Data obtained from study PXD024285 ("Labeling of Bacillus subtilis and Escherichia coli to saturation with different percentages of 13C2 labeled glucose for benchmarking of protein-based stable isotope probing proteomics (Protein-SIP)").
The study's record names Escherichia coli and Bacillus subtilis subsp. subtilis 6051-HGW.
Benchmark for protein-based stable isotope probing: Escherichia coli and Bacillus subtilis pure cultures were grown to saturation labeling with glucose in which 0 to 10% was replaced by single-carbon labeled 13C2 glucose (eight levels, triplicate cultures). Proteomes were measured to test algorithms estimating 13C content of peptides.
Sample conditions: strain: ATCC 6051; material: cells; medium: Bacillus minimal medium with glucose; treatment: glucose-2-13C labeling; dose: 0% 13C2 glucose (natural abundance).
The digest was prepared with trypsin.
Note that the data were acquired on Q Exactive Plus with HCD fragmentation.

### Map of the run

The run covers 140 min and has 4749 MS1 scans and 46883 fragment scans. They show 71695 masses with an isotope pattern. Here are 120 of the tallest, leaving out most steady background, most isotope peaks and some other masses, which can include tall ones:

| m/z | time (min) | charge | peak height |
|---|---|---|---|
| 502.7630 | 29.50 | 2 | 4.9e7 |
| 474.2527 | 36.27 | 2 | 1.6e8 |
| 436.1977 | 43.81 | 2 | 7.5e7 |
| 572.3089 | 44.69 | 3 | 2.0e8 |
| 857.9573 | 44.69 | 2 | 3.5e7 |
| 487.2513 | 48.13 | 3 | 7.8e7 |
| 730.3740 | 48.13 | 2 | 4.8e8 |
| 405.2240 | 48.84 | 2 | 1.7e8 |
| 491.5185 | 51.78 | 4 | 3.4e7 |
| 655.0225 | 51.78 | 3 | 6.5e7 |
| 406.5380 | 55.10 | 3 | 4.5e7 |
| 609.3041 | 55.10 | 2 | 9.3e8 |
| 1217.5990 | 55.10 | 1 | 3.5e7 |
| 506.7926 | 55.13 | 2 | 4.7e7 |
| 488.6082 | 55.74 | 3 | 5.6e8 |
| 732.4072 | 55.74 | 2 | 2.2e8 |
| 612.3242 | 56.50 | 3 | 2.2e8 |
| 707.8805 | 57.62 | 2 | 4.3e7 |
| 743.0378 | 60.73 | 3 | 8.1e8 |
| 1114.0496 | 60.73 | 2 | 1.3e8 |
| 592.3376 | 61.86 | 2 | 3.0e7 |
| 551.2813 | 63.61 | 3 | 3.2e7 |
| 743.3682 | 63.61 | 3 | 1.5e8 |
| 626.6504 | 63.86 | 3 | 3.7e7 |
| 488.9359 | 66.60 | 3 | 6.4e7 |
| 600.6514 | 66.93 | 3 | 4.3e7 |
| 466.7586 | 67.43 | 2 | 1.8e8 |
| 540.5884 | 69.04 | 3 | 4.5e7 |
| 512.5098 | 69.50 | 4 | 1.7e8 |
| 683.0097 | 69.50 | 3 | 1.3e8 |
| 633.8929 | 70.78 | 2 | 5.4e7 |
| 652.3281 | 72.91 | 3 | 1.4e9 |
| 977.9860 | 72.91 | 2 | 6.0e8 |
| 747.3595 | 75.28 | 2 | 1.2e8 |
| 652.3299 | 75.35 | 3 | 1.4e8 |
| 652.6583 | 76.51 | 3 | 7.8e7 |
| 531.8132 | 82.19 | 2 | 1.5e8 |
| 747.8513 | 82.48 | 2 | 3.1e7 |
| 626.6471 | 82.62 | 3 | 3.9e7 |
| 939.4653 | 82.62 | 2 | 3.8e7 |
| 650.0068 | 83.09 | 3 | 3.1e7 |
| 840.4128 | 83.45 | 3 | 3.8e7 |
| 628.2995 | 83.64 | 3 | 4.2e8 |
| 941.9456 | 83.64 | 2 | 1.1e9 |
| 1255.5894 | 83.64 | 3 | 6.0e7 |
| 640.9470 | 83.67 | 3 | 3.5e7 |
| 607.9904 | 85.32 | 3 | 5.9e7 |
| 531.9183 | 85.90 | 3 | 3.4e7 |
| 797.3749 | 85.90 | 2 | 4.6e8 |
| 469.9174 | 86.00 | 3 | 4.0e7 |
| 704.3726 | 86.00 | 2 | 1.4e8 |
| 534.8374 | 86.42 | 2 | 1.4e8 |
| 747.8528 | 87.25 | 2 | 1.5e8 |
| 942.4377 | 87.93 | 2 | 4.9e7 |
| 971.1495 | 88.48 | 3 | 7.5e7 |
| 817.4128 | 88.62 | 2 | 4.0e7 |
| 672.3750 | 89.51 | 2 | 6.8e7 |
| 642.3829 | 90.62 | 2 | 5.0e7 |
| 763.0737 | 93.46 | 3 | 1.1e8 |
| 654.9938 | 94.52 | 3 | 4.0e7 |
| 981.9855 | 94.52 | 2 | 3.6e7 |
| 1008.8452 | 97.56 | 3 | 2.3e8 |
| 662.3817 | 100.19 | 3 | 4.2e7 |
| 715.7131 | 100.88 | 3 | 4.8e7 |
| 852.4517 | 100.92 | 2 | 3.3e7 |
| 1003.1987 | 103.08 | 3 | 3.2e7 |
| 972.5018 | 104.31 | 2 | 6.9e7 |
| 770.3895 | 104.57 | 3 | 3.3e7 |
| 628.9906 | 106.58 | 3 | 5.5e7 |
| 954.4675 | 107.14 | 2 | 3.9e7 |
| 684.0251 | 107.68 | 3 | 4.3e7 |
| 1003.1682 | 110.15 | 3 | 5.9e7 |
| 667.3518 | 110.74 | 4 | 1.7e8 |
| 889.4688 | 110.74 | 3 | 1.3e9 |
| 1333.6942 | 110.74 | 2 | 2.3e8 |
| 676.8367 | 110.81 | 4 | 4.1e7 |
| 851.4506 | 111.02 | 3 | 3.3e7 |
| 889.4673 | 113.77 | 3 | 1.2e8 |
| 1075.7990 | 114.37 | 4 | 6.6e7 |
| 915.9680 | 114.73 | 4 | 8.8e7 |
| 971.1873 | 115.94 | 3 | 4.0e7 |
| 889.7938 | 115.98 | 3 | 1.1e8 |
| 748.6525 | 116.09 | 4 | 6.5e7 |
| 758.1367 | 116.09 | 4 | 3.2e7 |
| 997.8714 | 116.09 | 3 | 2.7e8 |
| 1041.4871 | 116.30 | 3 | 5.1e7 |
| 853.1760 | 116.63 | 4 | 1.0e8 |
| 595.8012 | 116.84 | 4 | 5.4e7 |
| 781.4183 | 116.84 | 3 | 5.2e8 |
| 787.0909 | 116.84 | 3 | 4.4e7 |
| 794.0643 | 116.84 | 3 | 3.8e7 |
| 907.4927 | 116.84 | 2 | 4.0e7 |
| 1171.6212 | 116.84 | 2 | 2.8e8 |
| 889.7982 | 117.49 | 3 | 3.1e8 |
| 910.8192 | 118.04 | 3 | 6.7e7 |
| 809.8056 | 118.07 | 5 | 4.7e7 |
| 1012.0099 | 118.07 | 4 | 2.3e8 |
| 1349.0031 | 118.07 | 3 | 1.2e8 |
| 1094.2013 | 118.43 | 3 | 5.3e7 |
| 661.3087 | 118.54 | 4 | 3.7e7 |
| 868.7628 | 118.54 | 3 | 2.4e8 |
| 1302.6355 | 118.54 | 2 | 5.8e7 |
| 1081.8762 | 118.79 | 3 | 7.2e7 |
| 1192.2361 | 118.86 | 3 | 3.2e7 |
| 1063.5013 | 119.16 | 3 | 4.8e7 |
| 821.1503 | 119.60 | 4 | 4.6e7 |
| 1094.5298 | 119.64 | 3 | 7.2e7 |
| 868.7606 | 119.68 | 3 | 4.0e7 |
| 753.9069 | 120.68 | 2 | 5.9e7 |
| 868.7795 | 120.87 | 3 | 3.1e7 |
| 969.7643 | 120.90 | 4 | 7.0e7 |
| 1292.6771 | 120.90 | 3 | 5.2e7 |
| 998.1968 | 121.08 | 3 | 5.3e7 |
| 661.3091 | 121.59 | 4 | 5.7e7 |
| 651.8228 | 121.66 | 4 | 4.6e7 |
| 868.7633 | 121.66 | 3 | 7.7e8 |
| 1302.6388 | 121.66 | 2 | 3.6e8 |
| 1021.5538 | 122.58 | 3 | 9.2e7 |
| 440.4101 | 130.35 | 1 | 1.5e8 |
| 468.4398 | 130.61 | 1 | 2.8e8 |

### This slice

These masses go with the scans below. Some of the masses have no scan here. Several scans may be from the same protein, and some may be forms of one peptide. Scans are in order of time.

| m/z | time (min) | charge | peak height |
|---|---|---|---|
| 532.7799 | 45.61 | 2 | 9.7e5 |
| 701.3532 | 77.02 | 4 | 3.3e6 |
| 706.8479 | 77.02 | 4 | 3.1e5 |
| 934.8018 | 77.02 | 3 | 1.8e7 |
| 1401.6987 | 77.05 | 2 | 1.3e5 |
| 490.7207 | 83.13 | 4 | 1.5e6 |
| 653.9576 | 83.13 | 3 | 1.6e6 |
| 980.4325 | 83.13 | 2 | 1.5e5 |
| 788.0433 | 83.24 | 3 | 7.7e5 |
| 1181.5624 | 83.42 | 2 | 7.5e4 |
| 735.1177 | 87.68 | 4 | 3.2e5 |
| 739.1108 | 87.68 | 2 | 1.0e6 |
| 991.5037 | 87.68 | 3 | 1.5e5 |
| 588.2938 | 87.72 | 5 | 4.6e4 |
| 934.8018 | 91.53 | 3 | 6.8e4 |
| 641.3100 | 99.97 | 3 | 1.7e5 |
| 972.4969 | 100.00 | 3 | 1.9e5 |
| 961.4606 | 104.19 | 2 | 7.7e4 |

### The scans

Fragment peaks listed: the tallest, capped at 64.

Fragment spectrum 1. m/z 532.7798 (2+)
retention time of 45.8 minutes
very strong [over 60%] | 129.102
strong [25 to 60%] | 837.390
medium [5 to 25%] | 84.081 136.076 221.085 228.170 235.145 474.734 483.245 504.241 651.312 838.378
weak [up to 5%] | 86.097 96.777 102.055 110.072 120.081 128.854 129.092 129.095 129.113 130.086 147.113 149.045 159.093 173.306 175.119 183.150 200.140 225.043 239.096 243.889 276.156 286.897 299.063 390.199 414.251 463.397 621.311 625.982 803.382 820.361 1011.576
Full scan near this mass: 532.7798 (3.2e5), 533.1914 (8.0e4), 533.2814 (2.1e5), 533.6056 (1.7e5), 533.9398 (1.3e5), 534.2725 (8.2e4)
Possible peptides:
* VKWFNNEK | almost certain, 99%
From: Cold shock protein CspD (cspD, P51777)
Assignments:
| m/z | ion |
|---|---|
| 147.113 | y(1) |
| 276.156 | y(2) |
| 390.199 | y(3) |
| 504.241 | y(4) |
| 651.312 | y(5) |
| 837.390 | y(6) |
| 483.245 | y(7)++ |
| 228.170 | b(2) |
| 414.251 | b(3) |
| 129.102 | y(1)-H2O |
| 130.086 | y(1)-NH3 |
| 820.361 | y(6)-NH3 |
| 474.734 | y(7)-NH3++ |
| 84.081 | imm. K-NH3 |
| 102.055 | imm. E |
| 120.081 | imm. F |
| 159.093 | imm. W |

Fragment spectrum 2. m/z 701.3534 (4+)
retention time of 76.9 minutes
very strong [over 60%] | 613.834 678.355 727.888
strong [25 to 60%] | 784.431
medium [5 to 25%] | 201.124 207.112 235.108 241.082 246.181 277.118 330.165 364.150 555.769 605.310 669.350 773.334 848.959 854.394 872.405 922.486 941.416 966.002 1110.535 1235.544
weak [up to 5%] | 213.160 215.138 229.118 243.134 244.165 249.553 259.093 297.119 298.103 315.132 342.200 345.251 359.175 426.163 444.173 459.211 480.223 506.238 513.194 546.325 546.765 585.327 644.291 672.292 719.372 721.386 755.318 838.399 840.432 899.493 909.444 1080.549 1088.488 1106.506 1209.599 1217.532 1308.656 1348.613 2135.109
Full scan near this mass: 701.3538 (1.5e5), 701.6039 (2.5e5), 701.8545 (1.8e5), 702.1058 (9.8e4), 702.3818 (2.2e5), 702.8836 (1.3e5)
Possible peptides:
* SLEEGQEVSFEIVEGNRGPQASNVVK | almost certain, 99%
From: Cold shock protein CspD (cspD, P51777)
Assignments:
| m/z | ion |
|---|---|
| 246.181 | y(2) |
| 345.251 | y(3) |
| 546.325 | y(5) |
| 899.493 | y(9) |
| 585.327 | y(11)++ |
| 613.834 | y(12)++ |
| 678.355 | y(13)++ |
| 727.888 | y(14)++ |
| 784.431 | y(15)++ |
| 848.959 | y(16)++ |
| 922.486 | y(17)++ |
| 966.002 | y(18)++ |
| 201.124 | b(2) |
| 330.165 | b(3) |
| 459.211 | b(4) |
| 644.291 | b(6) |
| 773.334 | b(7) |
| 872.405 | b(8) |
| 1106.506 | b(10) |
| 1235.544 | b(11) |
| 1348.613 | b(12) |
| 669.350 | y(13)-H2O++ |
| 719.372 | y(14)-NH3++ |
| 840.432 | y(16)-NH3++ |
| 755.318 | b(7)-H2O |
| 854.394 | b(8)-H2O |
| 941.416 | b(9)-H2O |
| 1088.488 | b(10)-H2O |
| 1217.532 | b(11)-H2O |
| 207.112 | internal-SF-CO |
| 213.160 | internal-IV |
| 215.138 | internal-LE-CO |
| 229.118 | internal-EV |
| 235.108 | internal-SF |
| 241.082 | internal-EE-H2O |
| 243.134 | internal-LE |
| 259.093 | internal-EE |
| 277.118 | internal-FE |
| 297.119 | internal-EGQ-H2O |
| 315.132 | internal-EGQ |
| 342.200 | internal-EIV |
| 364.150 | internal-SFE |
| 444.173 | internal-EEGQ |

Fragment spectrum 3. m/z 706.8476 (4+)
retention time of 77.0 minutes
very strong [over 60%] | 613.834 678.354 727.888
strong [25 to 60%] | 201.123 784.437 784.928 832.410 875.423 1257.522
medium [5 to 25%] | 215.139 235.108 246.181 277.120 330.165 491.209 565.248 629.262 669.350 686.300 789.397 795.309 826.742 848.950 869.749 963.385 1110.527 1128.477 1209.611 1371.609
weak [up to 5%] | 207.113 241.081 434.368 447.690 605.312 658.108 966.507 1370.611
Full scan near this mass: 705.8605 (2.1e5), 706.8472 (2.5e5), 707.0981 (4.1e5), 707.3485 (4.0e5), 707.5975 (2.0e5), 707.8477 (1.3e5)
Possible peptides:
* SLEEGQEVSFEIVEGNRGPQASNVVK plus a sodium ion in place of a proton (+21.982 Da), site not determined | about even, 40%
* something unlisted | about even, 60%
From: Cold shock protein CspD (cspD, P51777), if the peptide is right
Assignments:
| m/z | ion |
|---|---|
| 246.181 | y(2) |
| 613.834 | y(12)++ |
| 678.354 | y(13)++ |
| 727.888 | y(14)++ |
| 784.437 | y(15)++ |
| 848.950 | y(16)++ |
| 832.410 | y(23)+++ |
| 875.423 | y(24)+++ |
| 201.123 | b(2) |
| 330.165 | b(3) |
| 795.309 | b(7) |
| 1128.477 | b(10) |
| 1257.522 | b(11) |
| 1370.611 | b(12) |
| 669.350 | y(13)-H2O++ |
| 207.113 | internal-SF-CO |
| 235.108 | internal-SF |
| 277.120 | internal-FE |
| 1371.609 | b(12) isotope |

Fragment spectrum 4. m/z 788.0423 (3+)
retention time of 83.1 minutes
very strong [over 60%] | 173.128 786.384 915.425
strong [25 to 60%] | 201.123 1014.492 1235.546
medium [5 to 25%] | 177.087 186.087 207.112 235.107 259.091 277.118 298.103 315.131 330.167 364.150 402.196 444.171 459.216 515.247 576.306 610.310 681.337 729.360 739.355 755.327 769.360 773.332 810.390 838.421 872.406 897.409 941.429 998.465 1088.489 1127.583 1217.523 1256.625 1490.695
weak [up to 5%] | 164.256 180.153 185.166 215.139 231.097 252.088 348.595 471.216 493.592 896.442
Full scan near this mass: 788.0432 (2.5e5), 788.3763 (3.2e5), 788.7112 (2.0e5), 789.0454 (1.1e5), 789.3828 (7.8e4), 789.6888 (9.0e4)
Compared with scan 2, the neutral mass is about 440.28 Da lighter. Recurring here: that scan's b(2), b(3), b(7), b(8) and b(11).
Possible peptides:
* SLEEGQEVSFEIVEGNRGPQAS | almost certain, 99%
From: Cold shock protein CspD (cspD, P51777)
Assignments:
| m/z | ion |
|---|---|
| 177.087 | y(2) |
| 402.196 | y(4) |
| 729.360 | y(7) |
| 786.384 | y(8) |
| 915.425 | y(9) |
| 1014.492 | y(10) |
| 1127.583 | y(11) |
| 1256.625 | y(12) |
| 201.123 | b(2) |
| 330.167 | b(3) |
| 773.332 | b(7) |
| 872.406 | b(8) |
| 1235.546 | b(11) |
| 769.360 | y(8)-NH3 |
| 897.409 | y(9)-H2O |
| 755.327 | b(7)-H2O |
| 941.429 | b(9)-H2O |
| 1088.489 | b(10)-H2O |
| 1217.523 | b(11)-H2O |
| 173.128 | a(2) |
| 186.087 | internal-GQ |
| 207.112 | internal-SF-CO |
| 231.097 | internal-EE-CO |
| 235.107 | internal-SF |
| 259.091 | internal-EE |
| 277.118 | internal-FE |
| 315.131 | internal-EGQ |
| 364.150 | internal-SFE |
| 444.171 | internal-EEGQ |

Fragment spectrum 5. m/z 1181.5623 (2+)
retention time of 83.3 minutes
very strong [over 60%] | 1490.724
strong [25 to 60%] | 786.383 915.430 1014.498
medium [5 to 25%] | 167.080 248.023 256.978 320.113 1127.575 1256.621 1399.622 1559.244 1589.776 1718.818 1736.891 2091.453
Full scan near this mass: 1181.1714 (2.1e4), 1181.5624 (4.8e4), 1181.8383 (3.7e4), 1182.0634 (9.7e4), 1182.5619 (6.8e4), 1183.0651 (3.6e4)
Same neutral mass as scan 4, at another charge and at about the same time. The peaks in common include scan 4's y(8), y(9), y(10), y(11) and y(12).
Possible peptides:
* SLEEGQEVSFEIVEGNRGPQAS | highly likely, 90%
From: Cold shock protein CspD (cspD, P51777)
Assignments:
| m/z | ion |
|---|---|
| 786.383 | y(8) |
| 915.430 | y(9) |
| 1014.498 | y(10) |
| 1127.575 | y(11) |
| 1256.621 | y(12) |
| 1490.724 | y(14) |
| 1589.776 | y(15) |
| 1718.818 | y(16) |

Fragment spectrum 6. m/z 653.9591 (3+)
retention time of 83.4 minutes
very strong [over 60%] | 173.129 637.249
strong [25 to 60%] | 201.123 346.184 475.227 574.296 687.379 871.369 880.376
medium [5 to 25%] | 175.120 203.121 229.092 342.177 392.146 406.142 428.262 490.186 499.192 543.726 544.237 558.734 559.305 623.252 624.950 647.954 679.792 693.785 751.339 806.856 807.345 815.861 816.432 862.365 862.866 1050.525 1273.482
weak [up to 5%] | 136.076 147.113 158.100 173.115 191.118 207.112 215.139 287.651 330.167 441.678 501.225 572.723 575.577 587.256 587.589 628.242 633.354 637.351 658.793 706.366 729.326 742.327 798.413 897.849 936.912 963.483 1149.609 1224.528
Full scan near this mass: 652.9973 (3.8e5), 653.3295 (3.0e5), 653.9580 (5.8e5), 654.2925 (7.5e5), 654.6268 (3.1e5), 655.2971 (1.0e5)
Possible peptides:
* SLEEGQEVSFEIVEGNR and a calcium ion in place of two protons (+37.947 Da), position not fixed by the fragments | highly likely, 90%
From: Cold shock protein CspD (cspD, P51777)
Assignments:
| m/z | ion |
|---|---|
| 175.120 | y(1) |
| 346.184 | y(3) |
| 475.227 | y(4) |
| 574.296 | y(5) |
| 287.651 | y(5)++ |
| 687.379 | y(6) |
| 816.432 | y(7) |
| 963.483 | y(8) |
| 1050.525 | y(9) |
| 1149.609 | y(10) |
| 658.793 | y(11)++ |
| 751.339 | y(13)++ |
| 815.861 | y(14)++ |
| 544.237 | y(14)+++ |
| 880.376 | y(15)++ |
| 587.256 | y(15)+++ |
| 936.912 | y(16)++ |
| 624.950 | y(16)+++ |
| 201.123 | b(2) |
| 330.167 | b(3) |
| 1273.482 | b(11) |
| 798.413 | y(7)-H2O |
| 742.327 | y(13)-H2O++ |
| 806.856 | y(14)-H2O++ |
| 807.345 | y(14)-NH3++ |
| 871.369 | y(15)-H2O++ |
| 173.129 | a(2) |
| 647.954 | precursor-H2O+++ |
| 587.589 | y(15)+++ isotope |

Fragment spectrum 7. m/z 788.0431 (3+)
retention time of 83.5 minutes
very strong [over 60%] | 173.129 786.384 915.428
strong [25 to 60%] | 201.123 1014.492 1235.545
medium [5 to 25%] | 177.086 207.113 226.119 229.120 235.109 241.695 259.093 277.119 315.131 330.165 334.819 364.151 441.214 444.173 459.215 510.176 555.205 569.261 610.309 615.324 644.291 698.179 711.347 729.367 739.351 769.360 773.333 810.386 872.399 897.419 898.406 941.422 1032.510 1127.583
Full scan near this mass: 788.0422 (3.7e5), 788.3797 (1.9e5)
The same precursor as scan 4 and at about the same time. Recurring here: scan 4's b(8), b(11), y(2), y(7), y(8), y(9), y(10) and y(11).
Possible peptides:
* SLEEGQEVSFEIVEGNRGPQAS | almost certain, 99%
From: Cold shock protein CspD (cspD, P51777)
Assignments:
| m/z | ion |
|---|---|
| 177.086 | y(2) |
| 615.324 | y(6) |
| 729.367 | y(7) |
| 786.384 | y(8) |
| 915.428 | y(9) |
| 1014.492 | y(10) |
| 1127.583 | y(11) |
| 201.123 | b(2) |
| 330.165 | b(3) |
| 459.215 | b(4) |
| 644.291 | b(6) |
| 773.333 | b(7) |
| 872.399 | b(8) |
| 1235.545 | b(11) |
| 441.214 | y(5)-H2O |
| 711.347 | y(7)-H2O |
| 769.360 | y(8)-NH3 |
| 897.419 | y(9)-H2O |
| 898.406 | y(9)-NH3 |
| 941.422 | b(9)-H2O |
| 173.129 | a(2) |
| 207.113 | internal-SF-CO |
| 226.119 | internal-PQ |
| 229.120 | internal-EV |
| 235.109 | internal-SF |
| 259.093 | internal-EE |
| 277.119 | internal-FE |
| 315.131 | internal-EGQ |
| 364.151 | internal-SFE |
| 444.173 | internal-EEGQ |

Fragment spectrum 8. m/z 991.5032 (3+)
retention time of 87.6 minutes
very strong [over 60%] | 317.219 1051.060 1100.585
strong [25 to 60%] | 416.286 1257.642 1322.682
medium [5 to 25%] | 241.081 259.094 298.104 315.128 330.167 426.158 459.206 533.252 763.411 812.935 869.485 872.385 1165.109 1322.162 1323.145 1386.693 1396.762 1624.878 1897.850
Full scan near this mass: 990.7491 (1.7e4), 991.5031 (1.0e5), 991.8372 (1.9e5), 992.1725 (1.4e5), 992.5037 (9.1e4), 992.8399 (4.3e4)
Possible peptides:
* SLEEGQEVSFEIVEGNRGPQASNVVK[Carbamidomethyl]L | about even, 40%
* something unlisted | about even, 60%
From: Cold shock protein CspD (cspD, P51777), if the peptide is right
Assignments:
| m/z | ion |
|---|---|
| 317.219 | y(2) |
| 416.286 | y(3) |
| 1396.762 | y(13) |
| 763.411 | y(14)++ |
| 1624.878 | y(15) |
| 812.935 | y(15)++ |
| 869.485 | y(16)++ |
| 1051.060 | y(19)++ |
| 1100.585 | y(20)++ |
| 1165.109 | y(21)++ |
| 1257.642 | y(23)++ |
| 1322.162 | y(24)++ |
| 1386.693 | y(25)++ |
| 330.167 | b(3) |
| 459.206 | b(4) |
| 872.385 | b(8) |
| 241.081 | internal-EE-H2O |
| 259.094 | internal-EE |
| 315.128 | internal-EGQ |

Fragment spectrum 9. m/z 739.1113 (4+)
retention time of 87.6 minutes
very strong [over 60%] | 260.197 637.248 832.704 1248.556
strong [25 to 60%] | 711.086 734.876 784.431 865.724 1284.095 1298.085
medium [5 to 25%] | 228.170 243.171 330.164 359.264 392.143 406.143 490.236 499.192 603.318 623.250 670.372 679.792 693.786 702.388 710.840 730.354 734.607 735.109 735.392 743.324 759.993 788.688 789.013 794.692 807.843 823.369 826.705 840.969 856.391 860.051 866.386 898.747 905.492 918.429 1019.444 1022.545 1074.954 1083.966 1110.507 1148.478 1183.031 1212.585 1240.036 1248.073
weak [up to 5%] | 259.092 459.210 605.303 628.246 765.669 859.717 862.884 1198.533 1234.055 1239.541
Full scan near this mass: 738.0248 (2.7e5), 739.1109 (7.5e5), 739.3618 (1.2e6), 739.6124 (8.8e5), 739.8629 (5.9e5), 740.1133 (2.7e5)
Possible peptides:
* SLEEGQEVSFEIVEGNRGPQASNVVKL + a calcium ion in place of two protons (+37.947 Da) (site open) | about even, 40%
* something unlisted | about even, 60%
From: Cold shock protein CspD (cspD, P51777), if the peptide is right
Assignments:
| m/z | ion |
|---|---|
| 260.197 | y(2) |
| 359.264 | y(3) |
| 670.372 | y(13)++ |
| 784.431 | y(15)++ |
| 840.969 | y(16)++ |
| 905.492 | y(17)++ |
| 1022.545 | y(19)++ |
| 918.429 | y(25)+++ |
| 330.164 | b(3) |
| 459.210 | b(4) |
| 1248.556 | b(23)++ |
| 1298.085 | b(24)++ |
| 243.171 | y(2)-NH3 |
| 1183.031 | b(22)-NH3++ |
| 1239.541 | b(23)-H2O++ |
| 1240.036 | b(23)-NH3++ |
| 734.607 | precursor-H2O++++ |

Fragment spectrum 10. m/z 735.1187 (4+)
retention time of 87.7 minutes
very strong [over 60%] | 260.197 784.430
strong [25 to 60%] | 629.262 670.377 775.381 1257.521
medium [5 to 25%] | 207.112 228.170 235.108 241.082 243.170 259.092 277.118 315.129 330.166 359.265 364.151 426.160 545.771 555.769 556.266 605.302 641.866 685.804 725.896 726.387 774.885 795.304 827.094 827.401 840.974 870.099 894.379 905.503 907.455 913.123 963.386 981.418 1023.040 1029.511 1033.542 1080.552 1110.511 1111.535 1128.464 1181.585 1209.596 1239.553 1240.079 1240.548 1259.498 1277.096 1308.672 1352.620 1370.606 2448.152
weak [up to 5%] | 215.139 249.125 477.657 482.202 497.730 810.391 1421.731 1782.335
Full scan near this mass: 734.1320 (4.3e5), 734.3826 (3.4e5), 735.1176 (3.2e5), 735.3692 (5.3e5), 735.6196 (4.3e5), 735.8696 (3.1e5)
Relative to scan 6, this peptide measures about 977.59 Da heavier. Shared peaks include that scan's b(3). Moved by the same mass, divided by the ion's charge: that scan's y(14)+++ to 870.099 (y(24)+++ here), y(15)+++ to 913.123 (y(25)+++ here).
Possible peptides:
* SLEEGQEVSFEIVEGNRGPQASNVVKL + a sodium ion in place of a proton (+21.982 Da) (site open) | highly likely, 90%
From: Cold shock protein CspD (cspD, P51777)
Assignments:
| m/z | ion |
|---|---|
| 260.197 | y(2) |
| 359.265 | y(3) |
| 641.866 | y(12)++ |
| 670.377 | y(13)++ |
| 784.430 | y(15)++ |
| 840.974 | y(16)++ |
| 905.503 | y(17)++ |
| 870.099 | y(24)+++ |
| 913.123 | y(25)+++ |
| 330.166 | b(3) |
| 795.304 | b(7) |
| 894.379 | b(8) |
| 981.418 | b(9) |
| 1128.464 | b(10) |
| 1257.521 | b(11) |
| 1370.606 | b(12) |
| 1240.548 | b(23)++ |
| 243.170 | y(2)-NH3 |
| 725.896 | y(14)-H2O++ |
| 726.387 | y(14)-NH3++ |
| 207.112 | internal-SF-CO |
| 228.170 | internal-VK |
| 235.108 | internal-SF |
| 249.125 | internal-FE-CO |
| 277.118 | internal-FE |
| 315.129 | internal-GQE |
| 364.151 | internal-SFE |

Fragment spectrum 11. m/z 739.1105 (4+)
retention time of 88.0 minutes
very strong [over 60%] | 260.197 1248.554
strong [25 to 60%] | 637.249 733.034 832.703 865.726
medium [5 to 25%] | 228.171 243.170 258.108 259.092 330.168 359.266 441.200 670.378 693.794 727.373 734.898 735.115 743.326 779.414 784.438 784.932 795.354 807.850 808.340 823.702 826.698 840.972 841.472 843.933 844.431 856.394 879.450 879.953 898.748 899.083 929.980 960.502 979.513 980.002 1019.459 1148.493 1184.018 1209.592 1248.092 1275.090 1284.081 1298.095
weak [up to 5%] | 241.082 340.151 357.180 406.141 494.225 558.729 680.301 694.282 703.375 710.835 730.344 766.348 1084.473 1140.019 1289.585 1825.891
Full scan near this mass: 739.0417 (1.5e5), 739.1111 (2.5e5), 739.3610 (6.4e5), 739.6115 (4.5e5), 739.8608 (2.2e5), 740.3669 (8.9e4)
Possible peptides:
* SLEEGQEVSFEIVEGNRGPQASNVVKL plus a calcium ion in place of two protons (+37.947 Da), site not determined | about even, 40%
* something unlisted | about even, 60%
From: Cold shock protein CspD (cspD, P51777), if the peptide is right
Assignments:
| m/z | ion |
|---|---|
| 260.197 | y(2) |
| 359.266 | y(3) |
| 670.378 | y(13)++ |
| 734.898 | y(14)++ |
| 784.438 | y(15)++ |
| 840.972 | y(16)++ |
| 1248.092 | y(23)++ |
| 330.168 | b(3) |
| 1248.554 | b(23)++ |
| 1298.095 | b(24)++ |
| 243.170 | y(2)-NH3 |
| 841.472 | y(8)-NH3 |
| 441.200 | b(4)-H2O |
| 1289.585 | b(24)-NH3++ |

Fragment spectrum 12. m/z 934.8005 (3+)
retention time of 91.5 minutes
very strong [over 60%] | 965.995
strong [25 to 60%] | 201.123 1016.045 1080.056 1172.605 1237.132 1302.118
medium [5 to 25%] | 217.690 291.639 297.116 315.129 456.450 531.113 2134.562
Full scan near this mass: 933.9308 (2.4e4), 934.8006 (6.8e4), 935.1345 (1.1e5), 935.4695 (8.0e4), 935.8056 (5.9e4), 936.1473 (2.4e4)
Relative to scan 6, the neutral mass is about 842.52 Da heavier. Shared peaks include that scan's b(2). Moved by the same mass, divided by the ion's charge: scan 6's y(11)++ to 1080.056 (y(20)++ here), y(13)++ to 1172.605 (y(22)++ here), y(14)++ to 1237.132 (y(23)++ here).
Possible peptides:
* SLEEGQEVSFEIVEGNRGPQASNVVK | about even, 60%
* something unlisted | about even, 40%
From: Cold shock protein CspD (cspD, P51777), if the peptide is right
Assignments:
| m/z | ion |
|---|---|
| 965.995 | y(18)++ |
| 1080.056 | y(20)++ |
| 1172.605 | y(22)++ |
| 1237.132 | y(23)++ |
| 201.123 | b(2) |
| 315.129 | internal-EGQ |

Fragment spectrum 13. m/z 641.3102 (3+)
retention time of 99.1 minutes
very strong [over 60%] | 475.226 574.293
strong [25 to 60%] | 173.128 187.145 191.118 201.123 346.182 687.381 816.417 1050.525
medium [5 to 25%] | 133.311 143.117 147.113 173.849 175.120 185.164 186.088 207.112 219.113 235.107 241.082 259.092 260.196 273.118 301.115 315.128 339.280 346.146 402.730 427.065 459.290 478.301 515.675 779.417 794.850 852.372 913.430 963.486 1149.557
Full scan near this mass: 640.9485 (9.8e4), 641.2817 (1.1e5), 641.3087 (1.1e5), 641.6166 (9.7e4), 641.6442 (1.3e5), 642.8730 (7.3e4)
Compared with scan 6, this peptide measures about 37.95 Da lighter. Recurring here: that scan's y(1), y(3), y(4), y(5), y(6), y(7), y(8) and y(9).
Possible peptides:
* SLEEGQEVSFEIVEGNR | almost certain, 99%
From: Cold shock protein CspD (cspD, P51777)
Assignments:
| m/z | ion |
|---|---|
| 175.120 | y(1) |
| 346.182 | y(3) |
| 475.226 | y(4) |
| 574.293 | y(5) |
| 687.381 | y(6) |
| 816.417 | y(7) |
| 963.486 | y(8) |
| 1050.525 | y(9) |
| 201.123 | b(2) |
| 173.128 | a(2) |
| 186.088 | internal-GQ |
| 207.112 | internal-SF-CO |
| 235.107 | internal-SF |
| 241.082 | internal-EE-H2O |
| 259.092 | internal-EE |
| 301.115 | internal-EGN |
| 315.128 | internal-EGQ |

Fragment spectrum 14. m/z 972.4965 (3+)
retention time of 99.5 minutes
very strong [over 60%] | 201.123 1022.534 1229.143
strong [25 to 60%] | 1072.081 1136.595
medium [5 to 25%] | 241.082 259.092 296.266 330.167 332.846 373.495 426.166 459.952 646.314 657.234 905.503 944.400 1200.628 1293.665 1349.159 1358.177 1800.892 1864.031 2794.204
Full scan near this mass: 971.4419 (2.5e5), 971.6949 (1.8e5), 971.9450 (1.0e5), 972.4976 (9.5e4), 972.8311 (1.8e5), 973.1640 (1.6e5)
Against scan 2, the neutral mass is about 113.08 Da heavier. Shared peaks include that scan's b(2) and b(3). Moved by the same mass, divided by the ion's charge: that scan's y(16)++ to 905.503 (y(17)++ here), y(18)++ to 1022.534 (y(19)++ here).
Possible peptides:
* SLEEGQEVSFEIVEGNRGPQASNVVKL | highly likely, 90%
From: Cold shock protein CspD (cspD, P51777)
Assignments:
| m/z | ion |
|---|---|
| 905.503 | y(17)++ |
| 1022.534 | y(19)++ |
| 1072.081 | y(20)++ |
| 1136.595 | y(21)++ |
| 1200.628 | y(22)++ |
| 1229.143 | y(23)++ |
| 1293.665 | y(24)++ |
| 1358.177 | y(25)++ |
| 201.123 | b(2) |
| 330.167 | b(3) |
| 241.082 | internal-EE-H2O |
| 259.092 | internal-EE |

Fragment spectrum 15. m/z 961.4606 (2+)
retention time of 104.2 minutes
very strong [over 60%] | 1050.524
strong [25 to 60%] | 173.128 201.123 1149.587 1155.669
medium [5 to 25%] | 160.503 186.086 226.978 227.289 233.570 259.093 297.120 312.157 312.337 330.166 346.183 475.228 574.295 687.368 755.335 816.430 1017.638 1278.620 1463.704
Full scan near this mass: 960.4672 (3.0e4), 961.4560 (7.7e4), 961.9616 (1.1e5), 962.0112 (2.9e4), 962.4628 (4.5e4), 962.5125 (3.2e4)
Same neutral mass as scan 13, at another charge, but 5 min later. Recurring here: that scan's b(2), y(3), y(4), y(5), y(6), y(7) and y(9).
Possible peptides:
* SLEEGQEVSFEIVEGNR | almost certain, 99%
From: Cold shock protein CspD (cspD, P51777)
Assignments:
| m/z | ion |
|---|---|
| 346.183 | y(3) |
| 475.228 | y(4) |
| 574.295 | y(5) |
| 687.368 | y(6) |
| 816.430 | y(7) |
| 1050.524 | y(9) |
| 1149.587 | y(10) |
| 1278.620 | y(11) |
| 1463.704 | y(13) |
| 201.123 | b(2) |
| 330.166 | b(3) |
| 312.157 | b(3)-H2O |
| 755.335 | b(7)-H2O |
| 173.128 | a(2) |
| 186.086 | internal-GQ |
| 259.093 | internal-EE |

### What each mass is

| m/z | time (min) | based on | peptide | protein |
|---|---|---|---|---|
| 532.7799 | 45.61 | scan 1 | VKWFNNEK | cspD |
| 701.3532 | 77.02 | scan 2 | SLEEGQEVSFEIVEGNRGPQASNVVK | cspD |
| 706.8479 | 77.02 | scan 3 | SLEEGQEVSFEIVEGNRGPQASNVVK plus a sodium ion in place of a proton (+21.982 Da), site not determined (only a guess) | cspD, if the peptide is right |
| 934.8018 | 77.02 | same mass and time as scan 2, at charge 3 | SLEEGQEVSFEIVEGNRGPQASNVVK | cspD |
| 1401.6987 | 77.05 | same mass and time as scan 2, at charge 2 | SLEEGQEVSFEIVEGNRGPQASNVVK | cspD |
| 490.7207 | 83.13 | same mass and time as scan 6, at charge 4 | SLEEGQEVSFEIVEGNR with a calcium ion in place of two protons (+37.947 Da); the site is not settled | cspD |
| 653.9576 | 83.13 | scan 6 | SLEEGQEVSFEIVEGNR with a calcium ion in place of two protons (+37.947 Da); the site is not settled | cspD |
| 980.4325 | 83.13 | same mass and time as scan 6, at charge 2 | SLEEGQEVSFEIVEGNR, carrying a calcium ion in place of two protons (+37.947 Da) at an undetermined site | cspD |
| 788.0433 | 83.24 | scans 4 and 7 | SLEEGQEVSFEIVEGNRGPQAS | cspD |
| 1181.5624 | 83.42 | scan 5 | SLEEGQEVSFEIVEGNRGPQAS | cspD |
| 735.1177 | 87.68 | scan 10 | SLEEGQEVSFEIVEGNRGPQASNVVKL + a sodium ion in place of a proton (+21.982 Da) (site open) | cspD |
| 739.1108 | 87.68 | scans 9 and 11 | SLEEGQEVSFEIVEGNRGPQASNVVKL and a calcium ion in place of two protons (+37.947 Da), position not fixed by the fragments (only a guess) | cspD, if the peptide is right |
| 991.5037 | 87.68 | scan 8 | SLEEGQEVSFEIVEGNRGPQASNVVK[Carbamidomethyl]L (only a guess) | cspD, if the peptide is right |
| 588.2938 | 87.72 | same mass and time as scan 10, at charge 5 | SLEEGQEVSFEIVEGNRGPQASNVVKL and a sodium ion in place of a proton (+21.982 Da), position not fixed by the fragments | cspD |
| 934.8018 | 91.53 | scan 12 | SLEEGQEVSFEIVEGNRGPQASNVVK (uncertain) | cspD, if the peptide is right |
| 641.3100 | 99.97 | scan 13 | SLEEGQEVSFEIVEGNR | cspD |
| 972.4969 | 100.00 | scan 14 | SLEEGQEVSFEIVEGNRGPQASNVVKL | cspD |
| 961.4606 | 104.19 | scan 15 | SLEEGQEVSFEIVEGNR | cspD |

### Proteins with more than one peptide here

- Scans 1, 2, 4, 5, 6, 7, 10, 13, 14 and 15: 5 peptides of Cold shock protein CspD (cspD, P51777). These scans cover residues 6-13 and 40-66 of its 66 residues. Scans 3, 8, 9, 11 and 12 may belong here too.